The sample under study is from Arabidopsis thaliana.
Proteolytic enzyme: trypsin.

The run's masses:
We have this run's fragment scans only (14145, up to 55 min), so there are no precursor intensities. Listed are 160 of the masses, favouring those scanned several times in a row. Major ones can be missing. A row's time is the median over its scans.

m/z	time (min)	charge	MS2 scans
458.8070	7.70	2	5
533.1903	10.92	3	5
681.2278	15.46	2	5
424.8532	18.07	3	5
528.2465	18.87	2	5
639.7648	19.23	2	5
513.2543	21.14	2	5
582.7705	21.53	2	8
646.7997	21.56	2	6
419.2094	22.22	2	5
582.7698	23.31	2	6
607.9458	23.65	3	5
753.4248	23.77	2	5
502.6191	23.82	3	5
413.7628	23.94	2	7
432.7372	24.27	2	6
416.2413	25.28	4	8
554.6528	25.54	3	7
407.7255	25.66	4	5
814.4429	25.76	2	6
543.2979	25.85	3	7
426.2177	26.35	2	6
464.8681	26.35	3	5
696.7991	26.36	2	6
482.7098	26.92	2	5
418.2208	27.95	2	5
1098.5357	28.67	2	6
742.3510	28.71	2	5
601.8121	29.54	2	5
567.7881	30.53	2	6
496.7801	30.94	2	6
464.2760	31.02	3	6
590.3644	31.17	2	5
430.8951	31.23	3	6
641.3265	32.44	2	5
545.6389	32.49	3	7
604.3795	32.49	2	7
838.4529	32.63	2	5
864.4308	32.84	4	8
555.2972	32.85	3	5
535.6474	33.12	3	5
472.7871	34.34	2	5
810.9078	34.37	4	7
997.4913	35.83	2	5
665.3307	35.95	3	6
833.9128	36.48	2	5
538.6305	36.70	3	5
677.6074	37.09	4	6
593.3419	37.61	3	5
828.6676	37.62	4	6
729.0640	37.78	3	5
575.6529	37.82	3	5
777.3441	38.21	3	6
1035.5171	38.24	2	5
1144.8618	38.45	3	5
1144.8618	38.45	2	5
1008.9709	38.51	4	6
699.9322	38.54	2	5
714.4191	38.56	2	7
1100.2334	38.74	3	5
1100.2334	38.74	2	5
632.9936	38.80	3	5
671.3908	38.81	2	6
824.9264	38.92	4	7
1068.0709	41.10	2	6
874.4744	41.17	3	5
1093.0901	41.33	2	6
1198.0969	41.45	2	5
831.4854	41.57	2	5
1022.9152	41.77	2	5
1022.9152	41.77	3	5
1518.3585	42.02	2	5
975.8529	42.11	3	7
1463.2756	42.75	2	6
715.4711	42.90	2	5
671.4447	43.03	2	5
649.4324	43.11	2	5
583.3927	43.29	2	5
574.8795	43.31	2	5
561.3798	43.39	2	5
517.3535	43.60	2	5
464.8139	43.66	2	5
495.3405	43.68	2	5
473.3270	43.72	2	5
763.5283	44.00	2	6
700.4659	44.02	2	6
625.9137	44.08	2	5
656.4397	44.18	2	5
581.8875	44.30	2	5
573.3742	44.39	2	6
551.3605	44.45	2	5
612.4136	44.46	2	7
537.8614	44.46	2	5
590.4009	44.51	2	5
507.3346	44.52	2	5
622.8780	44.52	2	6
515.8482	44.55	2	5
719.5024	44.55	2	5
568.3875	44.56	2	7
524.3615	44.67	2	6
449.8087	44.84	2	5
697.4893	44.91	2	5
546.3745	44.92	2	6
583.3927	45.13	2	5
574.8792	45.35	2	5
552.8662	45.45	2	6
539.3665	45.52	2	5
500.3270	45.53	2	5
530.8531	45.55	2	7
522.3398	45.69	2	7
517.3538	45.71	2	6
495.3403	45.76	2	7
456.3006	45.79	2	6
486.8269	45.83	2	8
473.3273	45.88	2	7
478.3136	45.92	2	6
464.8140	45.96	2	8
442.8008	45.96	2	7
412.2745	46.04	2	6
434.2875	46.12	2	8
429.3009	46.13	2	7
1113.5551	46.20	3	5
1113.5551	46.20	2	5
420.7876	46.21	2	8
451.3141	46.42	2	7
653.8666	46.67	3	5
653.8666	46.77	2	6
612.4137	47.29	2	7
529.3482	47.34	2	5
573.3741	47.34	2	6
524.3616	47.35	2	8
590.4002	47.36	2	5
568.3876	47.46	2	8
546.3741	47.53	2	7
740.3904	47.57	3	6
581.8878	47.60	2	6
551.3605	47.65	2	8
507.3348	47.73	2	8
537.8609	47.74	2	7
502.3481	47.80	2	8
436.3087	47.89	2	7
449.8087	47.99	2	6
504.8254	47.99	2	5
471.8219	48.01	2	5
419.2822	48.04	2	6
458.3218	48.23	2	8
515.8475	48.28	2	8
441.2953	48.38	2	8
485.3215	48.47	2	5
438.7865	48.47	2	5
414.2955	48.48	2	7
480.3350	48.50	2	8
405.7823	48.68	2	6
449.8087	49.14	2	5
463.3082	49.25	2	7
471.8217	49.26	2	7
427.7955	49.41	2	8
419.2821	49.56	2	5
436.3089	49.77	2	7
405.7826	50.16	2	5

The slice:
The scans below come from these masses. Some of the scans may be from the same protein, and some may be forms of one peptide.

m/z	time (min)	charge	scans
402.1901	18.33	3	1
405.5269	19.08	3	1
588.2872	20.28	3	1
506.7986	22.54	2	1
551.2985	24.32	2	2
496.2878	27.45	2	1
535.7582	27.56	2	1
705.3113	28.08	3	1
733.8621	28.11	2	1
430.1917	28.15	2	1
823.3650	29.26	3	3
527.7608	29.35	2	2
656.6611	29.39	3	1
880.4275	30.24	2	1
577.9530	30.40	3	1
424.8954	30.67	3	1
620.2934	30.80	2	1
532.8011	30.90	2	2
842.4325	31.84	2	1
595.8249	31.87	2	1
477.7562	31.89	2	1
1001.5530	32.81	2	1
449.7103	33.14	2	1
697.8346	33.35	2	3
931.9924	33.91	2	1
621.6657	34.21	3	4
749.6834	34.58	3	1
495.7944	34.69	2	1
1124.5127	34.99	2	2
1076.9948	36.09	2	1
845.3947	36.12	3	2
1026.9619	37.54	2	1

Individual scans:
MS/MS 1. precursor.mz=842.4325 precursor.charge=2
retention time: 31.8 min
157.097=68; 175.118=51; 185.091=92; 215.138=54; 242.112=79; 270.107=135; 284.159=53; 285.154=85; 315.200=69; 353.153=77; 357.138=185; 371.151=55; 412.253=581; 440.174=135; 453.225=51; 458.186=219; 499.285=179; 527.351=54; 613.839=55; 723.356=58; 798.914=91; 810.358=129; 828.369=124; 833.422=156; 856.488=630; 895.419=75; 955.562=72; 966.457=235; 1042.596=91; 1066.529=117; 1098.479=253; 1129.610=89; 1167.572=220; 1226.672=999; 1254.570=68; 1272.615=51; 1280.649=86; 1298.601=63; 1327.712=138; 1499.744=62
Possible sequences:
#1 SPGDTPSSVPLFSPPAK, probability 0.99
Protein: a variant or close relative of Auxin response factor 1 (ARF1, Q8L7G0)
Assigned peaks:
315.200	y3
412.253	y4
499.285	y5
856.488	y8
955.562	y9
1042.596	y10
1129.610	y11
1226.672	y12
613.839	y12++
1327.712	y13
798.914	y16++
185.091	b2
242.112	b3
357.138	b4
458.186	b5
828.369	b9
1272.615	b13
440.174	b5-H2O
810.358	b9-H2O
1167.572	b12-H2O
157.097	a2
833.422	prec-H2O++
270.107	PGD internal
284.159	SVP internal

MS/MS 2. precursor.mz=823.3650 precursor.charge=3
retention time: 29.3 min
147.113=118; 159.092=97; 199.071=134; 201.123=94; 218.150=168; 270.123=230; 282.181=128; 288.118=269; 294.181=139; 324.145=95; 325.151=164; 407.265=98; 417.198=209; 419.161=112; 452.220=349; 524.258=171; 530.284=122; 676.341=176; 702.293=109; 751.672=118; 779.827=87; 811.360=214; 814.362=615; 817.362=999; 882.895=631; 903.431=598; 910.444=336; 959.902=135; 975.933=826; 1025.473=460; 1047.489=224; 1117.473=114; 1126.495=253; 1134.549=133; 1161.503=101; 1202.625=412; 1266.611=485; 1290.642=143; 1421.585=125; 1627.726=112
Possible sequences:
#1 ESAMVWHHQEADHSFGSWQAK, probability 0.99
Protein: Probable alpha,alpha-trehalose-phosphate synthase [UDP-forming] 11 (TPS11, Q9ZV48)
Assigned peaks:
147.113	y1
218.150	y2
676.341	y6
910.444	y8
1047.489	y9
524.258	y9++
1627.726	y14
814.362	y14++
882.895	y15++
975.933	y16++
1025.473	y17++
1126.495	y19++
288.118	b3
419.161	b4
1421.585	b12
779.827	b13++
1161.503	b20++
201.123	y2-NH3
199.071	b2-H2O
702.293	b12-H2O++
959.902	b17-H2O++
1117.473	b19-NH3++
817.362	prec-H2O+++
324.145	WH internal
417.198	MVW internal
159.092	W immonium

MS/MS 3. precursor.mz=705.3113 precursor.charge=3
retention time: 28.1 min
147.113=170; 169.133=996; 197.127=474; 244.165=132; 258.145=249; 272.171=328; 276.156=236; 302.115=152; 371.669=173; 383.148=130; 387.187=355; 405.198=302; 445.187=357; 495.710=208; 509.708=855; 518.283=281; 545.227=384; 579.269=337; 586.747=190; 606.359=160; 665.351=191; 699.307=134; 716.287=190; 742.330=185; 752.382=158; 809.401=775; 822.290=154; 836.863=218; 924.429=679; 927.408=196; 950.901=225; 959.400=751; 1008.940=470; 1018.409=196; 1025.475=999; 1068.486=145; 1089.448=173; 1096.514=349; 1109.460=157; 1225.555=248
Possible sequences:
#1 PVMNHYM[Oxidation]EATDGSFIEEK, probability 0.99
Protein: Probable alpha,alpha-trehalose-phosphate synthase [UDP-forming] 11 (TPS11, Q9ZV48)
Assigned peaks:
147.113	y1
276.156	y2
405.198	y3
518.283	y4
665.351	y5
752.382	y6
809.401	y7
924.429	y8
1025.475	y9
1096.514	y10
1225.555	y11
836.863	y14++
959.400	y16++
1008.940	y17++
197.127	b2
579.269	b5
742.330	b6
371.669	b6++
445.187	b7++
1018.409	b8
509.708	b8++
1089.448	b9
545.227	b9++
258.145	y2-H2O
387.187	y3-H2O
927.408	y16-CH4SO++
586.747	b10-H2O++
716.287	b13-H2O++
169.133	a2
699.307	prec-H2O+++
383.148	MNH internal

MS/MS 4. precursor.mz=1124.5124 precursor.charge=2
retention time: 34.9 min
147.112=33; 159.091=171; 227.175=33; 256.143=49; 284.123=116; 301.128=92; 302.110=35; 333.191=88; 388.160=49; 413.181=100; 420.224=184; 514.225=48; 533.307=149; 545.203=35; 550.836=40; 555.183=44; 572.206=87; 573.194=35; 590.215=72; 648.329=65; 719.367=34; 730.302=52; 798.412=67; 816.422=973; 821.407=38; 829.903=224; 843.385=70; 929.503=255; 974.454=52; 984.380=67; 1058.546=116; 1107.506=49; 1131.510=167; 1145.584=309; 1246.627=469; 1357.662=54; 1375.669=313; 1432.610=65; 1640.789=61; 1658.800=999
Possible sequences:
#1 WNSN[Deamidated]SPWETSELPADLSWK, probability 0.90
Protein: Probable alpha,alpha-trehalose-phosphate synthase [UDP-forming] 11 (TPS11, Q9ZV48)
Assigned peaks:
147.112	y1
333.191	y2
420.224	y3
533.307	y4
648.329	y5
719.367	y6
816.422	y7
929.503	y8
1058.546	y9
1145.584	y10
1246.627	y11
1375.669	y12
1658.800	y14
829.903	y14++
974.454	y17++
301.128	b2
388.160	b3
590.215	b5
798.412	y7-H2O
1357.662	y12-H2O
1640.789	y14-H2O
572.206	b5-H2O
573.194	b5-NH3
984.380	b8-H2O
284.123	PAD internal
413.181	PWE internal
514.225	PWET internal
730.302	PWETSE internal
159.091	W immonium

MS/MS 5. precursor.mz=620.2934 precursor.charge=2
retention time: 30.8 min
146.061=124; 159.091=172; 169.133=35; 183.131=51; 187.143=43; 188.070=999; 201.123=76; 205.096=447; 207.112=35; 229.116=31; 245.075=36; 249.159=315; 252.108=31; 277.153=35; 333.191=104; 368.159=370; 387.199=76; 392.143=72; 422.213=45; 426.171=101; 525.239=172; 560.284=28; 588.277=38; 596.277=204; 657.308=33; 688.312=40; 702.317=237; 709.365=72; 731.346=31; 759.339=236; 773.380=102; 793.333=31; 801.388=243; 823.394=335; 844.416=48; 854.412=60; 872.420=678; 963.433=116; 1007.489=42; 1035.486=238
Possible sequences:
#1 YISSHNVAYW, probability 0.98
Protein: Probable alpha,alpha-trehalose-phosphate synthase [UDP-forming] 11 (TPS11, Q9ZV48)
Assigned peaks:
205.096	y1
368.159	y2
963.433	y8
277.153	b2
588.277	b5
702.317	b6
801.388	b7
872.420	b8
1035.486	b9
854.412	b8-H2O
249.159	a2
560.284	a5
1007.489	a9
201.123	IS internal
252.108	HN internal
422.213	HNVA internal
426.171	SSHN internal
159.091	W immonium

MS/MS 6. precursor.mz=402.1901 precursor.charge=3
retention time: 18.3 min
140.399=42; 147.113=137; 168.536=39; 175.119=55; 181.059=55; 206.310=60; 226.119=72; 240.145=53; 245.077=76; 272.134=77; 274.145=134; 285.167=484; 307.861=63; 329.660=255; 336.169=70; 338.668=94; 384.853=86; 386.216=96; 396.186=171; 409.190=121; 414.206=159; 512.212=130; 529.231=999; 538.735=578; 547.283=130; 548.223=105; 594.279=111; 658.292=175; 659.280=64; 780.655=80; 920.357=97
Possible sequences:
#1 RQEDEERDK, probability 0.98
Protein: DNA-damage-repair/toleration protein 111 (DRT111, P42698)
Assigned peaks:
147.113	y1
547.283	y4
274.145	y4++
338.668	y5++
396.186	y6++
285.167	b2
414.206	b3
529.231	b4
658.292	b5
329.660	y5-H2O++
512.212	b4-NH3
386.216	a3
245.077	ED internal
272.134	RD internal

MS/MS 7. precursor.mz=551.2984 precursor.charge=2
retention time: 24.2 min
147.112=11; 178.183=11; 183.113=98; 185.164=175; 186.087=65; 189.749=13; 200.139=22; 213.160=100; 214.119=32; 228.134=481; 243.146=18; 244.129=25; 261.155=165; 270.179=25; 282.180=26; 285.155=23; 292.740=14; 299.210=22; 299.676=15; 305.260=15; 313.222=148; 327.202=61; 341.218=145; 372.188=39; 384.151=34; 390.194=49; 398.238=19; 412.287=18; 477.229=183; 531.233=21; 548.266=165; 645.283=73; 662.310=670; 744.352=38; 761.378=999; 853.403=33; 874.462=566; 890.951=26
Possible sequences:
#1 AGVIVNASENK, probability 0.99
Protein: DNA-damage-repair/toleration protein 111 (DRT111, P42698)
Assigned peaks:
147.112	y1
261.155	y2
390.194	y3
477.229	y4
548.266	y5
662.310	y6
761.378	y7
874.462	y8
228.134	b3
341.218	b4
243.146	y2-H2O
244.129	y2-NH3
372.188	y3-H2O
645.283	y6-NH3
744.352	y7-NH3
200.139	a3
313.222	a4
185.164	VI-CO internal
186.087	NA internal
213.160	VI internal
214.119	VN internal
270.179	GVI internal
285.155	VNA internal
327.202	IVN internal
398.238	IVNA internal

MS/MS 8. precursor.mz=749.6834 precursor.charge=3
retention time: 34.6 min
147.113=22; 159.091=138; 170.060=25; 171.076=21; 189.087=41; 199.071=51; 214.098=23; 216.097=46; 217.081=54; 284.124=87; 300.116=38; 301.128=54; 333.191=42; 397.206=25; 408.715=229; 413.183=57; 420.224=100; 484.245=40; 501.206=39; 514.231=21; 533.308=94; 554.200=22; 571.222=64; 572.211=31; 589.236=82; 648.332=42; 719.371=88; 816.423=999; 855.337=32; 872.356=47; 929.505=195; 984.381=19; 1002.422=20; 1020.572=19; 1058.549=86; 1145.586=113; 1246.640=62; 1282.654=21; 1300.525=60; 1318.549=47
Relative to scan 4, this peptide measures about 0.98 Da lighter. Recurring here: that scan's y4, y5, y6, y7, y8, y9, y10 and y11. Moved by the same mass: scan 4's b5 to 589.236.
Possible sequences:
#1 WNSNSPWETSELPADLSWK, probability 0.99
Protein: Probable alpha,alpha-trehalose-phosphate synthase [UDP-forming] 11 (TPS11, Q9ZV48)
Assigned peaks:
147.113	y1
333.191	y2
420.224	y3
533.308	y4
648.332	y5
719.371	y6
816.423	y7
408.715	y7++
929.505	y8
1058.549	y9
1145.586	y10
1246.640	y11
301.128	b2
589.236	b5
571.222	b5-H2O
572.211	b5-NH3
855.337	b7-NH3
984.381	b8-NH3
1300.525	b11-H2O
171.076	TS-H2O internal
189.087	TS internal
199.071	SE-H2O internal
217.081	SE internal
284.124	PAD internal
397.206	LPAD internal
413.183	PWE internal
514.231	PWET internal
159.091	W immonium

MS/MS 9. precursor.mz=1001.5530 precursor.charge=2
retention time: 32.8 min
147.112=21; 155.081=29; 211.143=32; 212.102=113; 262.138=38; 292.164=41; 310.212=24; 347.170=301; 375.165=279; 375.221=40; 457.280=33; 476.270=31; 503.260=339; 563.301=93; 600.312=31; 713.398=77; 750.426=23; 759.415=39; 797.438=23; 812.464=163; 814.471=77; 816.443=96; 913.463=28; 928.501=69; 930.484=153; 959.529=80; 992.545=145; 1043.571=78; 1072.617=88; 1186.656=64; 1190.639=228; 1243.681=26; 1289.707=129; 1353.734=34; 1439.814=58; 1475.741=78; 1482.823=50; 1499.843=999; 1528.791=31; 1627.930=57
Possible sequences:
#1 PGGYKPIVFINGPVSTLDK, probability 0.99
Protein: Probable alpha,alpha-trehalose-phosphate synthase [UDP-forming] 11 (TPS11, Q9ZV48)
Assigned peaks:
147.112	y1
262.138	y2
375.221	y3
476.270	y4
563.301	y5
816.443	y8
930.484	y9
1043.571	y10
1190.639	y11
1289.707	y12
1499.843	y14
750.426	y14++
1627.930	y15
814.471	y15++
155.081	b2
212.102	b3
375.165	b4
503.260	b5
600.312	b6
713.398	b7
812.464	b8
959.529	b9
1072.617	b10
1186.656	b11
1243.681	b12
928.501	b18++
913.463	y9-NH3
1482.823	y14-NH3
347.170	a4
992.545	prec-H2O++
211.143	PI internal
292.164	YK internal
310.212	PIV internal
457.280	PIVF internal

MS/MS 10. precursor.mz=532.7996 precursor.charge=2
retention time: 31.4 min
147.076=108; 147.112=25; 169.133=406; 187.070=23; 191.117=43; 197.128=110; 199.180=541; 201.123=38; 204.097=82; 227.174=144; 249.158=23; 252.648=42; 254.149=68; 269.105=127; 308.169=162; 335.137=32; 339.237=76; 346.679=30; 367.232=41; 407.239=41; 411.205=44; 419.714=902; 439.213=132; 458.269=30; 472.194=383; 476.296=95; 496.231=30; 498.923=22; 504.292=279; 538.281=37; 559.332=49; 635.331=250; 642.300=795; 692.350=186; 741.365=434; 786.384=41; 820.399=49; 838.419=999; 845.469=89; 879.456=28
Possible sequences:
#1 ILPVGIHMGQ, probability 0.99
Protein: Probable alpha,alpha-trehalose-phosphate synthase [UDP-forming] 11 (TPS11, Q9ZV48) (or a close relative)
Assigned peaks:
147.076	y1
204.097	y2
335.137	y3
472.194	y4
642.300	y6
741.365	y7
838.419	y8
419.714	y8++
227.174	b2
187.070	y2-NH3
199.180	a2
169.133	PV-CO internal
197.128	PV internal
254.149	PVG internal
269.105	HM internal
308.169	GIH internal
367.232	LPVG internal
407.239	VGIH internal
439.213	GIHM internal
504.292	PVGIH internal
635.331	PVGIHM internal

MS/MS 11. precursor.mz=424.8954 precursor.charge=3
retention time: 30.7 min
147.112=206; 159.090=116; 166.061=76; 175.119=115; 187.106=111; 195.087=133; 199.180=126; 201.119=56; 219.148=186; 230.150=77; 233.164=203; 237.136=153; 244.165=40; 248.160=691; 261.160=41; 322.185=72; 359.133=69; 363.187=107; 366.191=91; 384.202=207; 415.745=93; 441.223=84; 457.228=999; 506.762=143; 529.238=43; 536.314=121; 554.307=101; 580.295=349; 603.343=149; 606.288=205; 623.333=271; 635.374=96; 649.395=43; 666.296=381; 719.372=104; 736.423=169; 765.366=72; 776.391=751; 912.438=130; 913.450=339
Possible sequences:
#1 IFVHGLGWDTK, probability 0.99
Protein: UBP1-associated protein 2A (UBA2A, Q9LES2) (or a close relative)
Assigned peaks:
147.112	y1
248.160	y2
363.187	y3
606.288	y5
719.372	y6
776.391	y7
913.450	y8
457.228	y8++
506.762	y9++
580.295	y10++
261.160	b2
554.307	b5
230.150	y2-H2O
233.164	a2
195.087	HG internal
237.136	VH internal
359.133	GWD internal
384.202	FVH internal
441.223	FVHG internal
159.090	W immonium

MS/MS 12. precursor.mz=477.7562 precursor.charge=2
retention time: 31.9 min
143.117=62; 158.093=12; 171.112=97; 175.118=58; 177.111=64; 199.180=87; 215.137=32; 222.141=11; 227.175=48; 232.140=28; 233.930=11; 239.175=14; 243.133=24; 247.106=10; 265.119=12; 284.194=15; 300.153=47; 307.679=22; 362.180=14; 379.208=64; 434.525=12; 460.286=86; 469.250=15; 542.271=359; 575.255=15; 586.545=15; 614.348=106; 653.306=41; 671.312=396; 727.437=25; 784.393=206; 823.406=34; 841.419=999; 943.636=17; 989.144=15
Possible sequences:
#1 IGLEYFGR, probability 0.99
Protein: Probable alpha,alpha-trehalose-phosphate synthase [UDP-forming] 11 (TPS11, Q9ZV48)
Assigned peaks:
175.118	y1
232.140	y2
379.208	y3
542.271	y4
671.312	y5
784.393	y6
841.419	y7
171.112	b2
284.194	b3
158.093	y1-NH3
362.180	y3-NH3
653.306	y5-H2O
823.406	y7-H2O
143.117	a2
215.137	LE-CO internal
243.133	LE internal
300.153	GLE internal

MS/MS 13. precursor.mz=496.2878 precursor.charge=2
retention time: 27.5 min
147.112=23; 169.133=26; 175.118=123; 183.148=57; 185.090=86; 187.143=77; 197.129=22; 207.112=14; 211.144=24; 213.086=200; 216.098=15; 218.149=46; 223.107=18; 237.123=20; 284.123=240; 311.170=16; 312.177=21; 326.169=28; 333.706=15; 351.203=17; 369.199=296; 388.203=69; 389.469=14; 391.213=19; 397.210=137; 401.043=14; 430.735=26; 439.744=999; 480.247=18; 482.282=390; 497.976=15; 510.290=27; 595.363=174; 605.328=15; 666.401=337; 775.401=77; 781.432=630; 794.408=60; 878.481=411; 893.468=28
Possible sequences:
#1 IPDALLGHR, probability 0.99
Protein: NYN domain-containing protein (At3g62460, A0A384KNX8)
Assigned peaks:
175.118	y1
312.177	y2
369.199	y3
482.282	y4
595.363	y5
666.401	y6
333.706	y6++
781.432	y7
391.213	y7++
878.481	y8
439.744	y8++
211.144	b2
326.169	b3
397.210	b4
510.290	b5
430.735	y8-H2O++
183.148	a2
185.090	PD-CO internal
213.086	PD internal
284.123	PDA internal

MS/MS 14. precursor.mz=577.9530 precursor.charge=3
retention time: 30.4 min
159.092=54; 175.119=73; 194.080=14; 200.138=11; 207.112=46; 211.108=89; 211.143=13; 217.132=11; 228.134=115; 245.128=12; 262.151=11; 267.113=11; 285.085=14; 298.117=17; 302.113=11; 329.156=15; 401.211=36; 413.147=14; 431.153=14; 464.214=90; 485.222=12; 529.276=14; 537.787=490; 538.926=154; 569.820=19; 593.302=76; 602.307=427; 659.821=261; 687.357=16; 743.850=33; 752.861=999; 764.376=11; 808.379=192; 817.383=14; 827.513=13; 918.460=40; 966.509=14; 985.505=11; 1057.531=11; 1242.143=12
Possible sequences:
#1 VQWDEPSSVFRPER, probability 0.90
Protein: Auxin response factor 1 (ARF1, Q8L7G0)
Assigned peaks:
175.119	y1
401.211	y3
537.787	y9++
602.307	y10++
659.821	y11++
752.861	y12++
228.134	b2
687.357	y5-NH3
1057.531	y9-NH3
529.276	y9-NH3++
593.302	y10-H2O++
743.850	y12-H2O++
808.379	y13-NH3++
211.108	b2-NH3
200.138	a2
302.113	WD internal
413.147	WDE-H2O internal
431.153	WDE internal
159.092	W immonium

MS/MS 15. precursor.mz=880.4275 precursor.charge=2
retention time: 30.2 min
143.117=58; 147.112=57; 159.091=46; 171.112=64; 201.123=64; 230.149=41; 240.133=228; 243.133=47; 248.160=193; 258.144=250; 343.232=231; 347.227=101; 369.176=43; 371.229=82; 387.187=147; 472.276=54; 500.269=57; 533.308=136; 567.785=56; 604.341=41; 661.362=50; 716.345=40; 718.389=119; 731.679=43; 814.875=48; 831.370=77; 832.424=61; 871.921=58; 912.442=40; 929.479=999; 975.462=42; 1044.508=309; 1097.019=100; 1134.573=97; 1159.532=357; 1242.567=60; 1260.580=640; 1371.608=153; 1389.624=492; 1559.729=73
Possible sequences:
#1 LSGLETDDPNGGAWVTK, probability 0.99
Protein: Probable alpha,alpha-trehalose-phosphate synthase [UDP-forming] 11 (TPS11, Q9ZV48)
Assigned peaks:
147.112	y1
248.160	y2
347.227	y3
533.308	y4
604.341	y5
661.362	y6
718.389	y7
832.424	y8
929.479	y9
1044.508	y10
1159.532	y11
1260.580	y12
1389.624	y13
1559.729	y15
201.123	b2
258.144	b3
371.229	b4
500.269	b5
716.345	b7
831.370	b8
1242.567	y12-H2O
1371.608	y13-H2O
814.875	y16-H2O++
240.133	b3-H2O
230.149	a3
343.232	a4
472.276	a5
143.117	GL-CO internal
171.112	GL internal
243.133	LE internal
387.187	SGLE internal
159.091	W immonium

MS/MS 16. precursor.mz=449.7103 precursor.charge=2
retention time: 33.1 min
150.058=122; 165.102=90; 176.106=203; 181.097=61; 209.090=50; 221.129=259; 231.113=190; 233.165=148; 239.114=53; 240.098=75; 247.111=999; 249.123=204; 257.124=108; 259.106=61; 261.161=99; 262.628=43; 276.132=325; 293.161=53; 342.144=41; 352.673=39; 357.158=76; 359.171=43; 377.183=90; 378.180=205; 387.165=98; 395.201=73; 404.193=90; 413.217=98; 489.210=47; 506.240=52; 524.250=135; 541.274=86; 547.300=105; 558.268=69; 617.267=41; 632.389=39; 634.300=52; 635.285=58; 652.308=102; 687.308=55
Possible sequences:
#1 FTFQQPM, probability 0.95
Protein: Probable alpha,alpha-trehalose-phosphate synthase [UDP-forming] 11 (TPS11, Q9ZV48)
Assigned peaks:
150.058	y1
247.111	y2
249.123	b2
524.250	b4
652.308	b5
357.158	y3-H2O
231.113	b2-H2O
378.180	b3-H2O
506.240	b4-H2O
634.300	b5-H2O
635.285	b5-NH3
221.129	a2
257.124	QQ internal
276.132	FQ internal
359.171	TFQ-H2O internal
377.183	TFQ internal
404.193	FQQ internal

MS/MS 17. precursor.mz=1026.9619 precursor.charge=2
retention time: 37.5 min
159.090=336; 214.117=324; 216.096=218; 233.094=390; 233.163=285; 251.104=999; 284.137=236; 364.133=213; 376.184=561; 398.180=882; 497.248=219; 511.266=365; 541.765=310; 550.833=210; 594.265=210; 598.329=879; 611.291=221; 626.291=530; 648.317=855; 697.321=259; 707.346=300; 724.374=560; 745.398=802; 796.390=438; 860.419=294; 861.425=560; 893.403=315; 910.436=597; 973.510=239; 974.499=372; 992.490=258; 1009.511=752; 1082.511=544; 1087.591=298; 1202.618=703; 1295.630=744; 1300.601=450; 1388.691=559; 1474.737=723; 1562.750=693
Possible sequences:
#1 VNPWNIDAVTNAMSSAMTM, probability 0.90
Protein: Probable alpha,alpha-trehalose-phosphate synthase [UDP-forming] 11 (TPS11, Q9ZV48)
Assigned peaks:
251.104	y2
214.117	b2
497.248	b4
611.291	b5
724.374	b6
910.436	b8
1009.511	b9
1295.630	b12
233.094	y2-H2O
364.133	y3-H2O
594.265	b5-NH3
707.346	b6-NH3
893.403	b8-NH3
398.180	NPW internal
511.266	PWNI internal
626.291	PWNID internal
159.090	W immonium

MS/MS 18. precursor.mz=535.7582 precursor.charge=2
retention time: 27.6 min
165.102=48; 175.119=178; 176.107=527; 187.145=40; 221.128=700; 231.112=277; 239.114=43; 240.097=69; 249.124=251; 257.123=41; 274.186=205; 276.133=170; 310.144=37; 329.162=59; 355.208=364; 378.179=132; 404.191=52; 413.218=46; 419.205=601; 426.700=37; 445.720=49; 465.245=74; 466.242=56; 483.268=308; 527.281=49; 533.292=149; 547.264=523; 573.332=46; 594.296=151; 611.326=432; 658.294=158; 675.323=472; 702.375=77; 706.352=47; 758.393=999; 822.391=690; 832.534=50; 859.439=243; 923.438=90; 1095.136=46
Possible sequences:
#1 FTFQQPM[Oxidation]R, probability 0.99
Protein: a variant or close relative of Probable alpha,alpha-trehalose-phosphate synthase [UDP-forming] 11 (TPS11, Q9ZV48)
Assigned peaks:
175.119	y1
419.205	y3
547.264	y4
675.323	y5
822.391	y6
923.438	y7
249.124	b2
355.208	y3-CH4SO
483.268	y4-CH4SO
611.326	y5-CH4SO
658.294	y5-NH3
758.393	y6-CH4SO
859.439	y7-CH4SO
231.112	b2-H2O
378.179	b3-H2O
221.128	a2
257.123	QQ internal
276.133	FQ internal
404.191	FQQ internal

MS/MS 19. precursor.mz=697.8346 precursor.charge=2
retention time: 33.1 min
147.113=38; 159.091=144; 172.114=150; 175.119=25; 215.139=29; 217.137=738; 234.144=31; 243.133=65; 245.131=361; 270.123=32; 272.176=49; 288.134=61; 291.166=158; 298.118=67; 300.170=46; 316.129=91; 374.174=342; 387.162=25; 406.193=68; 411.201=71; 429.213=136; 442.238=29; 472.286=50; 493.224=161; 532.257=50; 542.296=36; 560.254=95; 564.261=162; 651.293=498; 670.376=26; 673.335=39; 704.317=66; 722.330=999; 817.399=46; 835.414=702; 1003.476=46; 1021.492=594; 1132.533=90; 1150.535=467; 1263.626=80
Possible sequences:
#1 MLEWLASASDGSK, probability 0.99
Protein: Probable alpha,alpha-trehalose-phosphate synthase [UDP-forming] 11 (TPS11, Q9ZV48)
Assigned peaks:
147.113	y1
234.144	y2
291.166	y3
406.193	y4
493.224	y5
564.261	y6
651.293	y7
722.330	y8
835.414	y9
1021.492	y10
1150.535	y11
1263.626	y12
245.131	b2
374.174	b3
560.254	b4
673.335	b5
704.317	y8-H2O
817.399	y9-H2O
1003.476	y10-H2O
1132.533	y11-H2O
217.137	a2
532.257	a4
215.139	LE-CO internal
243.133	LE internal
272.176	WL-CO internal
288.134	EW-CO internal
298.118	EW-H2O internal
300.170	WL internal
316.129	EW internal
411.201	LEW-H2O internal
429.213	LEW internal
542.296	LEWL internal
159.091	W immonium

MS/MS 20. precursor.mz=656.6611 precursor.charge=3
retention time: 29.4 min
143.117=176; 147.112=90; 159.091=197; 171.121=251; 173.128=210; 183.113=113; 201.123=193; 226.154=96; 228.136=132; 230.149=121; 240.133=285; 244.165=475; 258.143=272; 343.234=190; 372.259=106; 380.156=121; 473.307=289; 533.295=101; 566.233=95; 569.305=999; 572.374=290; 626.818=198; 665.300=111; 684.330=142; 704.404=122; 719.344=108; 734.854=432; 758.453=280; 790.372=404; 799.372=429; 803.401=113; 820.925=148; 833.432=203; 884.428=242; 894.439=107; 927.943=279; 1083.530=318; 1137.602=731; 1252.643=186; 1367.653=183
Against scan 15, this peptide measures about 208.12 Da heavier. Shared peaks include scan 15's b2, b3 and y1. Moved by the same mass: that scan's y9 to 1137.602 (y11 here), y11 to 1367.653 (y13 here).
Possible sequences:
#1 LSGLETDDPN[Ammonia-loss]GGAWVTKPK, probability 0.70
#2 anything else, probability 0.30
Protein: Probable alpha,alpha-trehalose-phosphate synthase [UDP-forming] 11 (TPS11, Q9ZV48), if the peptide is right
Assigned peaks:
147.112	y1
244.165	y2
372.259	y3
473.307	y4
572.374	y5
758.453	y6
1137.602	y11
569.305	y11++
626.818	y12++
1367.653	y13
684.330	y13++
734.854	y14++
799.372	y15++
884.428	y17++
927.943	y18++
201.123	b2
258.143	b3
226.154	y2-H2O
790.372	y15-H2O++
183.113	b2-H2O
240.133	b3-H2O
173.128	a2
230.149	a3
380.156	PN[Ammonia-loss]GGA internal
566.233	PN[Ammonia-loss]GGAW internal
159.091	W immonium

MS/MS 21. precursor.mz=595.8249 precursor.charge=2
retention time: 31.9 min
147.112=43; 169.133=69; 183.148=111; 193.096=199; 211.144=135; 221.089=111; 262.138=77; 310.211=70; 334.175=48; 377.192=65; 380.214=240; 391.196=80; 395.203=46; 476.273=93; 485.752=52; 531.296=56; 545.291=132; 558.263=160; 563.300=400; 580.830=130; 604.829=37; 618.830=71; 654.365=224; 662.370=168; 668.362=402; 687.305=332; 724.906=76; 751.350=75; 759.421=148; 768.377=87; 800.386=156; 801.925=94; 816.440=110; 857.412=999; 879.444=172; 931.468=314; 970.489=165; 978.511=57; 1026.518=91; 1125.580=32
Relative to scan 9, the neutral mass is about 811.46 Da lighter. Recurring here: scan 9's y1, y2, y4 and y5.
Possible sequences:
#1 FINGPVSTLDK, probability 0.99
Protein: Probable alpha,alpha-trehalose-phosphate synthase [UDP-forming] 11 (TPS11, Q9ZV48)
Assigned peaks:
147.112	y1
262.138	y2
476.273	y4
563.300	y5
662.370	y6
759.421	y7
380.214	y7++
545.291	y5-H2O
1026.518	b10-H2O

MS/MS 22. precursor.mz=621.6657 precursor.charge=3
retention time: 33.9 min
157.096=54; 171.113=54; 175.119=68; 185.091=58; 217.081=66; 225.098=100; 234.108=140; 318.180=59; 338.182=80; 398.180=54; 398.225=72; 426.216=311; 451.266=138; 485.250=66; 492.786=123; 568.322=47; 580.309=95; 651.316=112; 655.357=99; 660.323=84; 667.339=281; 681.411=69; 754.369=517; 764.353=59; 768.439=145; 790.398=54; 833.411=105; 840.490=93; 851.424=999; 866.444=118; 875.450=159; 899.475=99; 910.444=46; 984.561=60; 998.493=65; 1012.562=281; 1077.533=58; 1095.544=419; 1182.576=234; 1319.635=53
Possible sequences:
#1 LGIFLHSPFPSSEIYR, probability 0.99
Protein: Probable alpha,alpha-trehalose-phosphate synthase [UDP-forming] 11 (TPS11, Q9ZV48)
Assigned peaks:
175.119	y1
338.182	y2
451.266	y3
580.309	y4
667.339	y5
754.369	y6
851.424	y7
426.216	y7++
998.493	y8
1095.544	y9
1182.576	y10
1319.635	y11
660.323	y11++
790.398	y13++
875.450	y15++
171.113	b2
681.411	b6
768.439	b7
1012.562	b9
833.411	y7-H2O
1077.533	y9-H2O
651.316	y11-H2O++
866.444	y15-H2O++
984.561	a9
157.096	SP-CO internal
185.091	SP internal
217.081	SE internal
225.098	HS internal
318.180	GIF internal
485.250	FLHS internal

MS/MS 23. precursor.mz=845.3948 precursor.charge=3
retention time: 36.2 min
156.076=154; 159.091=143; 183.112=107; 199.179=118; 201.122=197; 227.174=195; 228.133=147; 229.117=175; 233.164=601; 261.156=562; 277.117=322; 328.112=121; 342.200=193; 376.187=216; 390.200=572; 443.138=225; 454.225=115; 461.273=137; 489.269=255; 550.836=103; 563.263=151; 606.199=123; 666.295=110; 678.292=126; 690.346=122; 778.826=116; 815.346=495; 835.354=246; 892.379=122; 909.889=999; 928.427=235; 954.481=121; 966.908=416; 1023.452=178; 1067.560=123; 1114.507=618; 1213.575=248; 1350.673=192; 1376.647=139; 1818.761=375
Possible sequences:
#1 IFEVLNPDDDYVWIHDYHLM, probability 0.99
Protein: Probable alpha,alpha-trehalose-phosphate synthase [UDP-forming] 11 (TPS11, Q9ZV48)
Assigned peaks:
563.263	y4
678.292	y5
815.346	y6
928.427	y7
1114.507	y8
1213.575	y9
1376.647	y10
1818.761	y14
909.889	y14++
966.908	y15++
1023.452	y16++
261.156	b2
390.200	b3
489.269	b4
233.164	a2
461.273	a4
201.122	EV-CO internal
228.133	LN internal
229.117	EV internal
277.117	FE internal
328.112	PDD internal
342.200	EVL internal
376.187	FEV internal
443.138	PDDD internal
606.199	PDDDY internal
159.091	W immonium

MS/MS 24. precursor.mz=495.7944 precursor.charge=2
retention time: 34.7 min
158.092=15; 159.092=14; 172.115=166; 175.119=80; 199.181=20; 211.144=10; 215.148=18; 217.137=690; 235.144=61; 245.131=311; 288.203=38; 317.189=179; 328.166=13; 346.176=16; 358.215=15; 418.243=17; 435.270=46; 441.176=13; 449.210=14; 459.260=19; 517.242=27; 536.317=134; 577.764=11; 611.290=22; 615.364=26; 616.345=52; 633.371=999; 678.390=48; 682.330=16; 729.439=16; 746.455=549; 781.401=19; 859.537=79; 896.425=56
Possible sequences:
#1 MILPTFLR, probability 0.99
Protein: Probable alpha,alpha-trehalose-phosphate synthase [UDP-forming] 11 (TPS11, Q9ZV48)
Assigned peaks:
175.119	y1
288.203	y2
435.270	y3
536.317	y4
633.371	y5
317.189	y5++
746.455	y6
859.537	y7
245.131	b2
358.215	b3
158.092	y1-NH3
418.243	y3-NH3
615.364	y5-H2O
616.345	y5-NH3
217.137	a2
211.144	LP internal
328.166	PTF-H2O internal
346.176	PTF internal
459.260	LPTF internal

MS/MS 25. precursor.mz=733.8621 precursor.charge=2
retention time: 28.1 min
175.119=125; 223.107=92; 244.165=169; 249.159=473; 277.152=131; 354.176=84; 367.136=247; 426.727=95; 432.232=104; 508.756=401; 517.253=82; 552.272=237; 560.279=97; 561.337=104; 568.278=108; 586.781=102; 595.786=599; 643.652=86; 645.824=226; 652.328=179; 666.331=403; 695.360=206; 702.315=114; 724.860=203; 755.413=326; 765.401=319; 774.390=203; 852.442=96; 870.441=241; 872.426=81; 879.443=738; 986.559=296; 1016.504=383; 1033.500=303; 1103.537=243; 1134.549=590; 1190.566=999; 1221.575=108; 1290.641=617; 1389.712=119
Relative to scan 5, this peptide measures about 227.14 Da heavier. Shared peaks include that scan's b2, b6 and b8. Shifted by that mass: scan 5's y1 to 432.232 (y3 here), y8 to 1190.566 (y10 here).
Possible sequences:
#1 YISSHNVAYWAR, probability 0.99
Protein: Probable alpha,alpha-trehalose-phosphate synthase [UDP-forming] 11 (TPS11, Q9ZV48)
Assigned peaks:
175.119	y1
432.232	y3
666.331	y5
765.401	y6
879.443	y7
1016.504	y8
508.756	y8++
1103.537	y9
552.272	y9++
1190.566	y10
595.786	y10++
652.328	y11++
277.152	b2
702.315	b6
872.426	b8
1221.575	b10
586.781	y10-H2O++
249.159	a2
724.860	prec-H2O++

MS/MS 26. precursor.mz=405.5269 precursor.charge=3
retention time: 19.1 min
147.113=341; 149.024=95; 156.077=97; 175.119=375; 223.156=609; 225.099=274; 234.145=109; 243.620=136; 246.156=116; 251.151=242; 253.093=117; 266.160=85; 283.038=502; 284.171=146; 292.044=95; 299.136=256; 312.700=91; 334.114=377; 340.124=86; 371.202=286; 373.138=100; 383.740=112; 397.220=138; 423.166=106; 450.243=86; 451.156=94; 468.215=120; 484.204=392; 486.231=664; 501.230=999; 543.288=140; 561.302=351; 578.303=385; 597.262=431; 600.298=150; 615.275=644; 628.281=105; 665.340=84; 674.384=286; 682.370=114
Possible sequences:
#1 KQEDVEDSHK, probability 0.99
Protein: Cell division cycle 5-like protein (CDC5, P92948)
Assigned peaks:
147.113	y1
284.171	y2
371.202	y3
486.231	y4
243.620	y4++
615.275	y5
501.230	b4
600.298	b5
266.160	y2-H2O
468.215	y4-H2O
597.262	y5-H2O
299.136	y5-H2O++
484.204	b4-NH3
225.099	SH internal
340.124	DSH internal
373.138	QED internal

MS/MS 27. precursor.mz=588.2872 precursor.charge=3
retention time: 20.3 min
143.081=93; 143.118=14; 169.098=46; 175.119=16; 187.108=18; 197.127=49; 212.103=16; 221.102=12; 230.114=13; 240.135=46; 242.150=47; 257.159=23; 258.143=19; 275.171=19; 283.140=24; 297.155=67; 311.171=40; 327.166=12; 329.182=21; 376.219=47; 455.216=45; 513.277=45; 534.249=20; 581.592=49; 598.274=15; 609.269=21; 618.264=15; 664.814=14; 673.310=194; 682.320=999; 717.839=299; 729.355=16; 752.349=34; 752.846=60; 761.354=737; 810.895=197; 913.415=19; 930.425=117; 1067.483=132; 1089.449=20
Possible sequences:
#1 AAVSAPAQHSNSEHTQK, probability 0.99
Protein: UBP1-associated protein 2A (UBA2A, Q9LES2)
Assigned peaks:
275.171	y2
376.219	y3
513.277	y4
729.355	y6
930.425	y8
1067.483	y9
534.249	y9++
598.274	y10++
682.320	y12++
717.839	y13++
761.354	y14++
810.895	y15++
143.081	b2
242.150	b3
329.182	b4
257.159	y2-H2O
258.143	y2-NH3
673.310	y12-H2O++
752.349	y14-H2O++
752.846	y14-NH3++
311.171	b4-H2O
169.098	AP internal
187.108	VS internal
212.103	TQ-H2O internal
230.114	TQ internal
240.135	APA internal
297.155	PAQ internal
327.166	SAPA internal

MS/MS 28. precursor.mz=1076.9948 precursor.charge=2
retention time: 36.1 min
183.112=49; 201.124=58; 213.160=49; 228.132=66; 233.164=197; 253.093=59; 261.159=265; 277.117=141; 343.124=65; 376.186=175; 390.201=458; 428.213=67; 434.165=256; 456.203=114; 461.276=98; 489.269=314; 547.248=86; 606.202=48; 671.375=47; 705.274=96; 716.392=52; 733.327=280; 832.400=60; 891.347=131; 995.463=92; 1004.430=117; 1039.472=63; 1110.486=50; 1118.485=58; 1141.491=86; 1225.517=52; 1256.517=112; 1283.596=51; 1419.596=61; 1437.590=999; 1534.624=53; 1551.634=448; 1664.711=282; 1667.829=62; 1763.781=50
Against scan 23, this peptide measures about 381.19 Da lighter. The peaks in common include scan 23's b2, b3 and b4. Shifted by that mass: that scan's y6 to 434.165 (y3 here), y7 to 547.248 (y4 here), y8 to 733.327 (y5 here), y9 to 832.400 (y6 here), y10 to 995.463 (y7 here).
Possible sequences:
#1 IFEVLNPDDDYVWIHDY, probability 0.99
Protein: Probable alpha,alpha-trehalose-phosphate synthase [UDP-forming] 11 (TPS11, Q9ZV48)
Assigned peaks:
434.165	y3
547.248	y4
733.327	y5
832.400	y6
995.463	y7
1110.486	y8
1225.517	y9
1437.590	y11
1551.634	y12
1664.711	y13
1763.781	y14
261.159	b2
390.201	b3
489.269	b4
716.392	b6
1419.596	y11-H2O
1534.624	y12-NH3
1141.491	b10-NH3
233.164	a2
461.276	a4
213.160	VL internal
228.132	LN internal
253.093	HD internal
277.117	FE internal
376.186	FEV internal
606.202	PDDDY internal
705.274	PDDDYV internal

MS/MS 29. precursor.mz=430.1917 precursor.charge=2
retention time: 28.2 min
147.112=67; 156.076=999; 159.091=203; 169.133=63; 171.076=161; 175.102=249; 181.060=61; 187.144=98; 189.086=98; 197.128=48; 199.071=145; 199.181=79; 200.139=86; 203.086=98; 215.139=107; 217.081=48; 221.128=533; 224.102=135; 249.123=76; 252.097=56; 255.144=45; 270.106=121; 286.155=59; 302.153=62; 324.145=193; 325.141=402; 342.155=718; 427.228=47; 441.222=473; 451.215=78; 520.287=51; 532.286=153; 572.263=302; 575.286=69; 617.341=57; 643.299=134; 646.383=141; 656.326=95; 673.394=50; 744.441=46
Possible sequences:
#1 ESAMVWH, probability 0.99
Protein: Probable alpha,alpha-trehalose-phosphate synthase [UDP-forming] 11 (TPS11, Q9ZV48)
Assigned peaks:
156.076	y1
342.155	y2
441.222	y3
572.263	y4
643.299	y5
217.081	b2
324.145	y2-H2O
199.071	b2-H2O
270.106	b3-H2O
189.086	a2
203.086	AM internal
286.155	VW internal
302.153	AMV internal
159.091	W immonium

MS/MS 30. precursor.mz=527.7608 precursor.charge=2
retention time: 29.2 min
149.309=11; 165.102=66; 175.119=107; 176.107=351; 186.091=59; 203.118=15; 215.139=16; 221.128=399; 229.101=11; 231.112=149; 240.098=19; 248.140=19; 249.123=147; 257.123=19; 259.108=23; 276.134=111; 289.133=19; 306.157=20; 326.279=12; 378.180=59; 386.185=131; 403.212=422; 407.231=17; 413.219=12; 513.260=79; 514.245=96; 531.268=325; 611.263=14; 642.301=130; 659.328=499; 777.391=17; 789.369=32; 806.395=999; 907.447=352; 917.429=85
Relative to scan 18, this peptide measures about 15.99 Da lighter. Recurring here: scan 18's b2 and y1. Shifted by that mass: scan 18's y3 to 403.212, y4 to 531.268, y5 to 659.328, y6 to 806.395, y7 to 907.447.
Possible sequences:
#1 FTFQQPMR, probability 0.99
Protein: a variant or close relative of Probable alpha,alpha-trehalose-phosphate synthase [UDP-forming] 11 (TPS11, Q9ZV48)
Assigned peaks:
175.119	y1
306.157	y2
403.212	y3
531.268	y4
659.328	y5
806.395	y6
907.447	y7
249.123	b2
289.133	y2-NH3
386.185	y3-NH3
513.260	y4-H2O
514.245	y4-NH3
642.301	y5-NH3
789.369	y6-NH3
231.112	b2-H2O
378.180	b3-H2O
221.128	a2
229.101	PM internal
248.140	FQ-CO internal
257.123	QQ internal
276.134	FQ internal

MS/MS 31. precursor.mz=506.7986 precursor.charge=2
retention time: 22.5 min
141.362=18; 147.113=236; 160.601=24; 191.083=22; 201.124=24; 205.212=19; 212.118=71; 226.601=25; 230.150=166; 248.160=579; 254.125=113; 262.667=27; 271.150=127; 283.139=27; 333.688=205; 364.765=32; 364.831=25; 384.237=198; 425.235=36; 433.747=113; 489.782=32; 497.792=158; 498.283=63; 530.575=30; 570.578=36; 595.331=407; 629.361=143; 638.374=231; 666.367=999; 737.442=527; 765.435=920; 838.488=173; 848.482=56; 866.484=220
Possible sequences:
#1 NRIPNAVTK, probability 0.99
Protein: Probable alpha,alpha-trehalose-phosphate synthase [UDP-forming] 11 (TPS11, Q9ZV48)
Assigned peaks:
147.113	y1
248.160	y2
629.361	y6
271.150	b2
384.237	b3
595.331	b5
666.367	b6
333.688	b6++
765.435	b7
866.484	b8
433.747	b8++
230.150	y2-H2O
201.124	y4-NH3++
254.125	b2-NH3
425.235	b8-NH3++
638.374	a6
737.442	a7
838.488	a8
497.792	prec-H2O++
498.283	prec-NH3++
283.139	PNA internal

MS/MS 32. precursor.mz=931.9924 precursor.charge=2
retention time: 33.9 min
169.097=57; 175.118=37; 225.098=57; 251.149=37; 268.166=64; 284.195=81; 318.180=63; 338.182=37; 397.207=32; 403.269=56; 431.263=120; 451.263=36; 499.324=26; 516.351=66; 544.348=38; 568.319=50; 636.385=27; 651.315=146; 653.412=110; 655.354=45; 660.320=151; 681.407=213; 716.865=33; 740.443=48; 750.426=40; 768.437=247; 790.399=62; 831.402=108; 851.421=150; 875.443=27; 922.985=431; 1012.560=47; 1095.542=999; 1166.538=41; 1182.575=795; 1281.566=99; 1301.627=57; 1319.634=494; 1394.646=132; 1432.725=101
Same neutral mass as scan 22, at another charge and at about the same time. Shared peaks include scan 22's y3, y7, y9, y10, y11, y11++, y13++ and y15++.
Possible sequences:
#1 LGIFLHSPFPSSEIYR, probability 0.99
Protein: Probable alpha,alpha-trehalose-phosphate synthase [UDP-forming] 11 (TPS11, Q9ZV48)
Assigned peaks:
175.118	y1
338.182	y2
451.263	y3
851.421	y7
1095.542	y9
1182.575	y10
1319.634	y11
660.320	y11++
1432.725	y12
716.865	y12++
790.399	y13++
875.443	y15++
284.195	b3
431.263	b4
544.348	b5
681.407	b6
768.437	b7
1012.560	b9
1301.627	y11-H2O
651.315	y11-H2O++
750.426	b7-H2O
403.269	a4
516.351	a5
653.412	a6
740.443	a7
922.985	prec-H2O++
225.098	HS internal
251.149	LH internal
318.180	GIF internal

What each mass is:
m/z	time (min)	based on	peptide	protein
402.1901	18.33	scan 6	RQEDEERDK	DRT111
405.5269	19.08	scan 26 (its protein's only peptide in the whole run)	KQEDVEDSHK	CDC5 (rests on one peptide)
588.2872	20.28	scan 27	AAVSAPAQHSNSEHTQK	UBA2A
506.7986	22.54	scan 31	NRIPNAVTK	TPS11
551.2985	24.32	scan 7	AGVIVNASENK	DRT111
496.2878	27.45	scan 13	IPDALLGHR	NYN domain-containing protein (A0A384KNX8)
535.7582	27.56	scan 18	FTFQQPM[Oxidation]R	a variant or close relative of TPS11
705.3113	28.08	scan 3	PVMNHYM[Oxidation]EATDGSFIEEK	TPS11
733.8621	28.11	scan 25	YISSHNVAYWAR	TPS11
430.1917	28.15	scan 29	ESAMVWH	TPS11
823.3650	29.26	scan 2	ESAMVWHHQEADHSFGSWQAK	TPS11
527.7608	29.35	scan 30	FTFQQPMR	a variant or close relative of TPS11
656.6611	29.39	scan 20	LSGLETDDPN[Ammonia-loss]GGAWVTKPK (uncertain)	TPS11, if the peptide is right
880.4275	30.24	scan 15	LSGLETDDPNGGAWVTK	TPS11
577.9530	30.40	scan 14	VQWDEPSSVFRPER	ARF1
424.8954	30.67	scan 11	IFVHGLGWDTK	UBA2A (or a close relative)
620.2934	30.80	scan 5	YISSHNVAYW	TPS11
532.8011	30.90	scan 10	ILPVGIHMGQ	TPS11 (or a close relative)
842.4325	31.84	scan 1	SPGDTPSSVPLFSPPAK	a variant or close relative of ARF1
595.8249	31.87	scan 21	FINGPVSTLDK	TPS11
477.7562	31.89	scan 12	IGLEYFGR	TPS11
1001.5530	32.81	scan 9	PGGYKPIVFINGPVSTLDK	TPS11
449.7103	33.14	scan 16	FTFQQPM	TPS11
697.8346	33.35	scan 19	MLEWLASASDGSK	TPS11
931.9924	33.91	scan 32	LGIFLHSPFPSSEIYR	TPS11
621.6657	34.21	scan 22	LGIFLHSPFPSSEIYR	TPS11
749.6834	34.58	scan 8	WNSNSPWETSELPADLSWK	TPS11
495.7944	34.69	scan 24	MILPTFLR	TPS11
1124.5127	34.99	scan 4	WNSN[Deamidated]SPWETSELPADLSWK	TPS11
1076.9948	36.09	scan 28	IFEVLNPDDDYVWIHDY	TPS11
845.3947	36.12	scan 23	IFEVLNPDDDYVWIHDYHLM	TPS11
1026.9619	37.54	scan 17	VNPWNIDAVTNAMSSAMTM	TPS11

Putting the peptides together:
- Scans 1 and 14: 2 peptides of Auxin response factor 1 (ARF1, Q8L7G0) or of its close relatives.
- Scans 2, 3, 4, 5, 8, 9, 10, 12, 15, 16, 17, 18, 19, 21, 22, 23, 24, 25, 28, 29, 30, 31 and 32: 20 peptides of Probable alpha,alpha-trehalose-phosphate synthase [UDP-forming] 11 (TPS11, Q9ZV48) or of its close relatives. Scan 20 may belong here too.
- Scans 6 and 7: 2 peptides of DNA-damage-repair/toleration protein 111 (DRT111, P42698). These scans cover residues 134-142 and 253-263 of its 387 residues.
- Scans 11 and 27: 2 peptides of UBP1-associated protein 2A (UBA2A, Q9LES2). These scans cover residues 142-152 and 229-245 of its 478 residues. 1 of the peptides could also come from a close relative.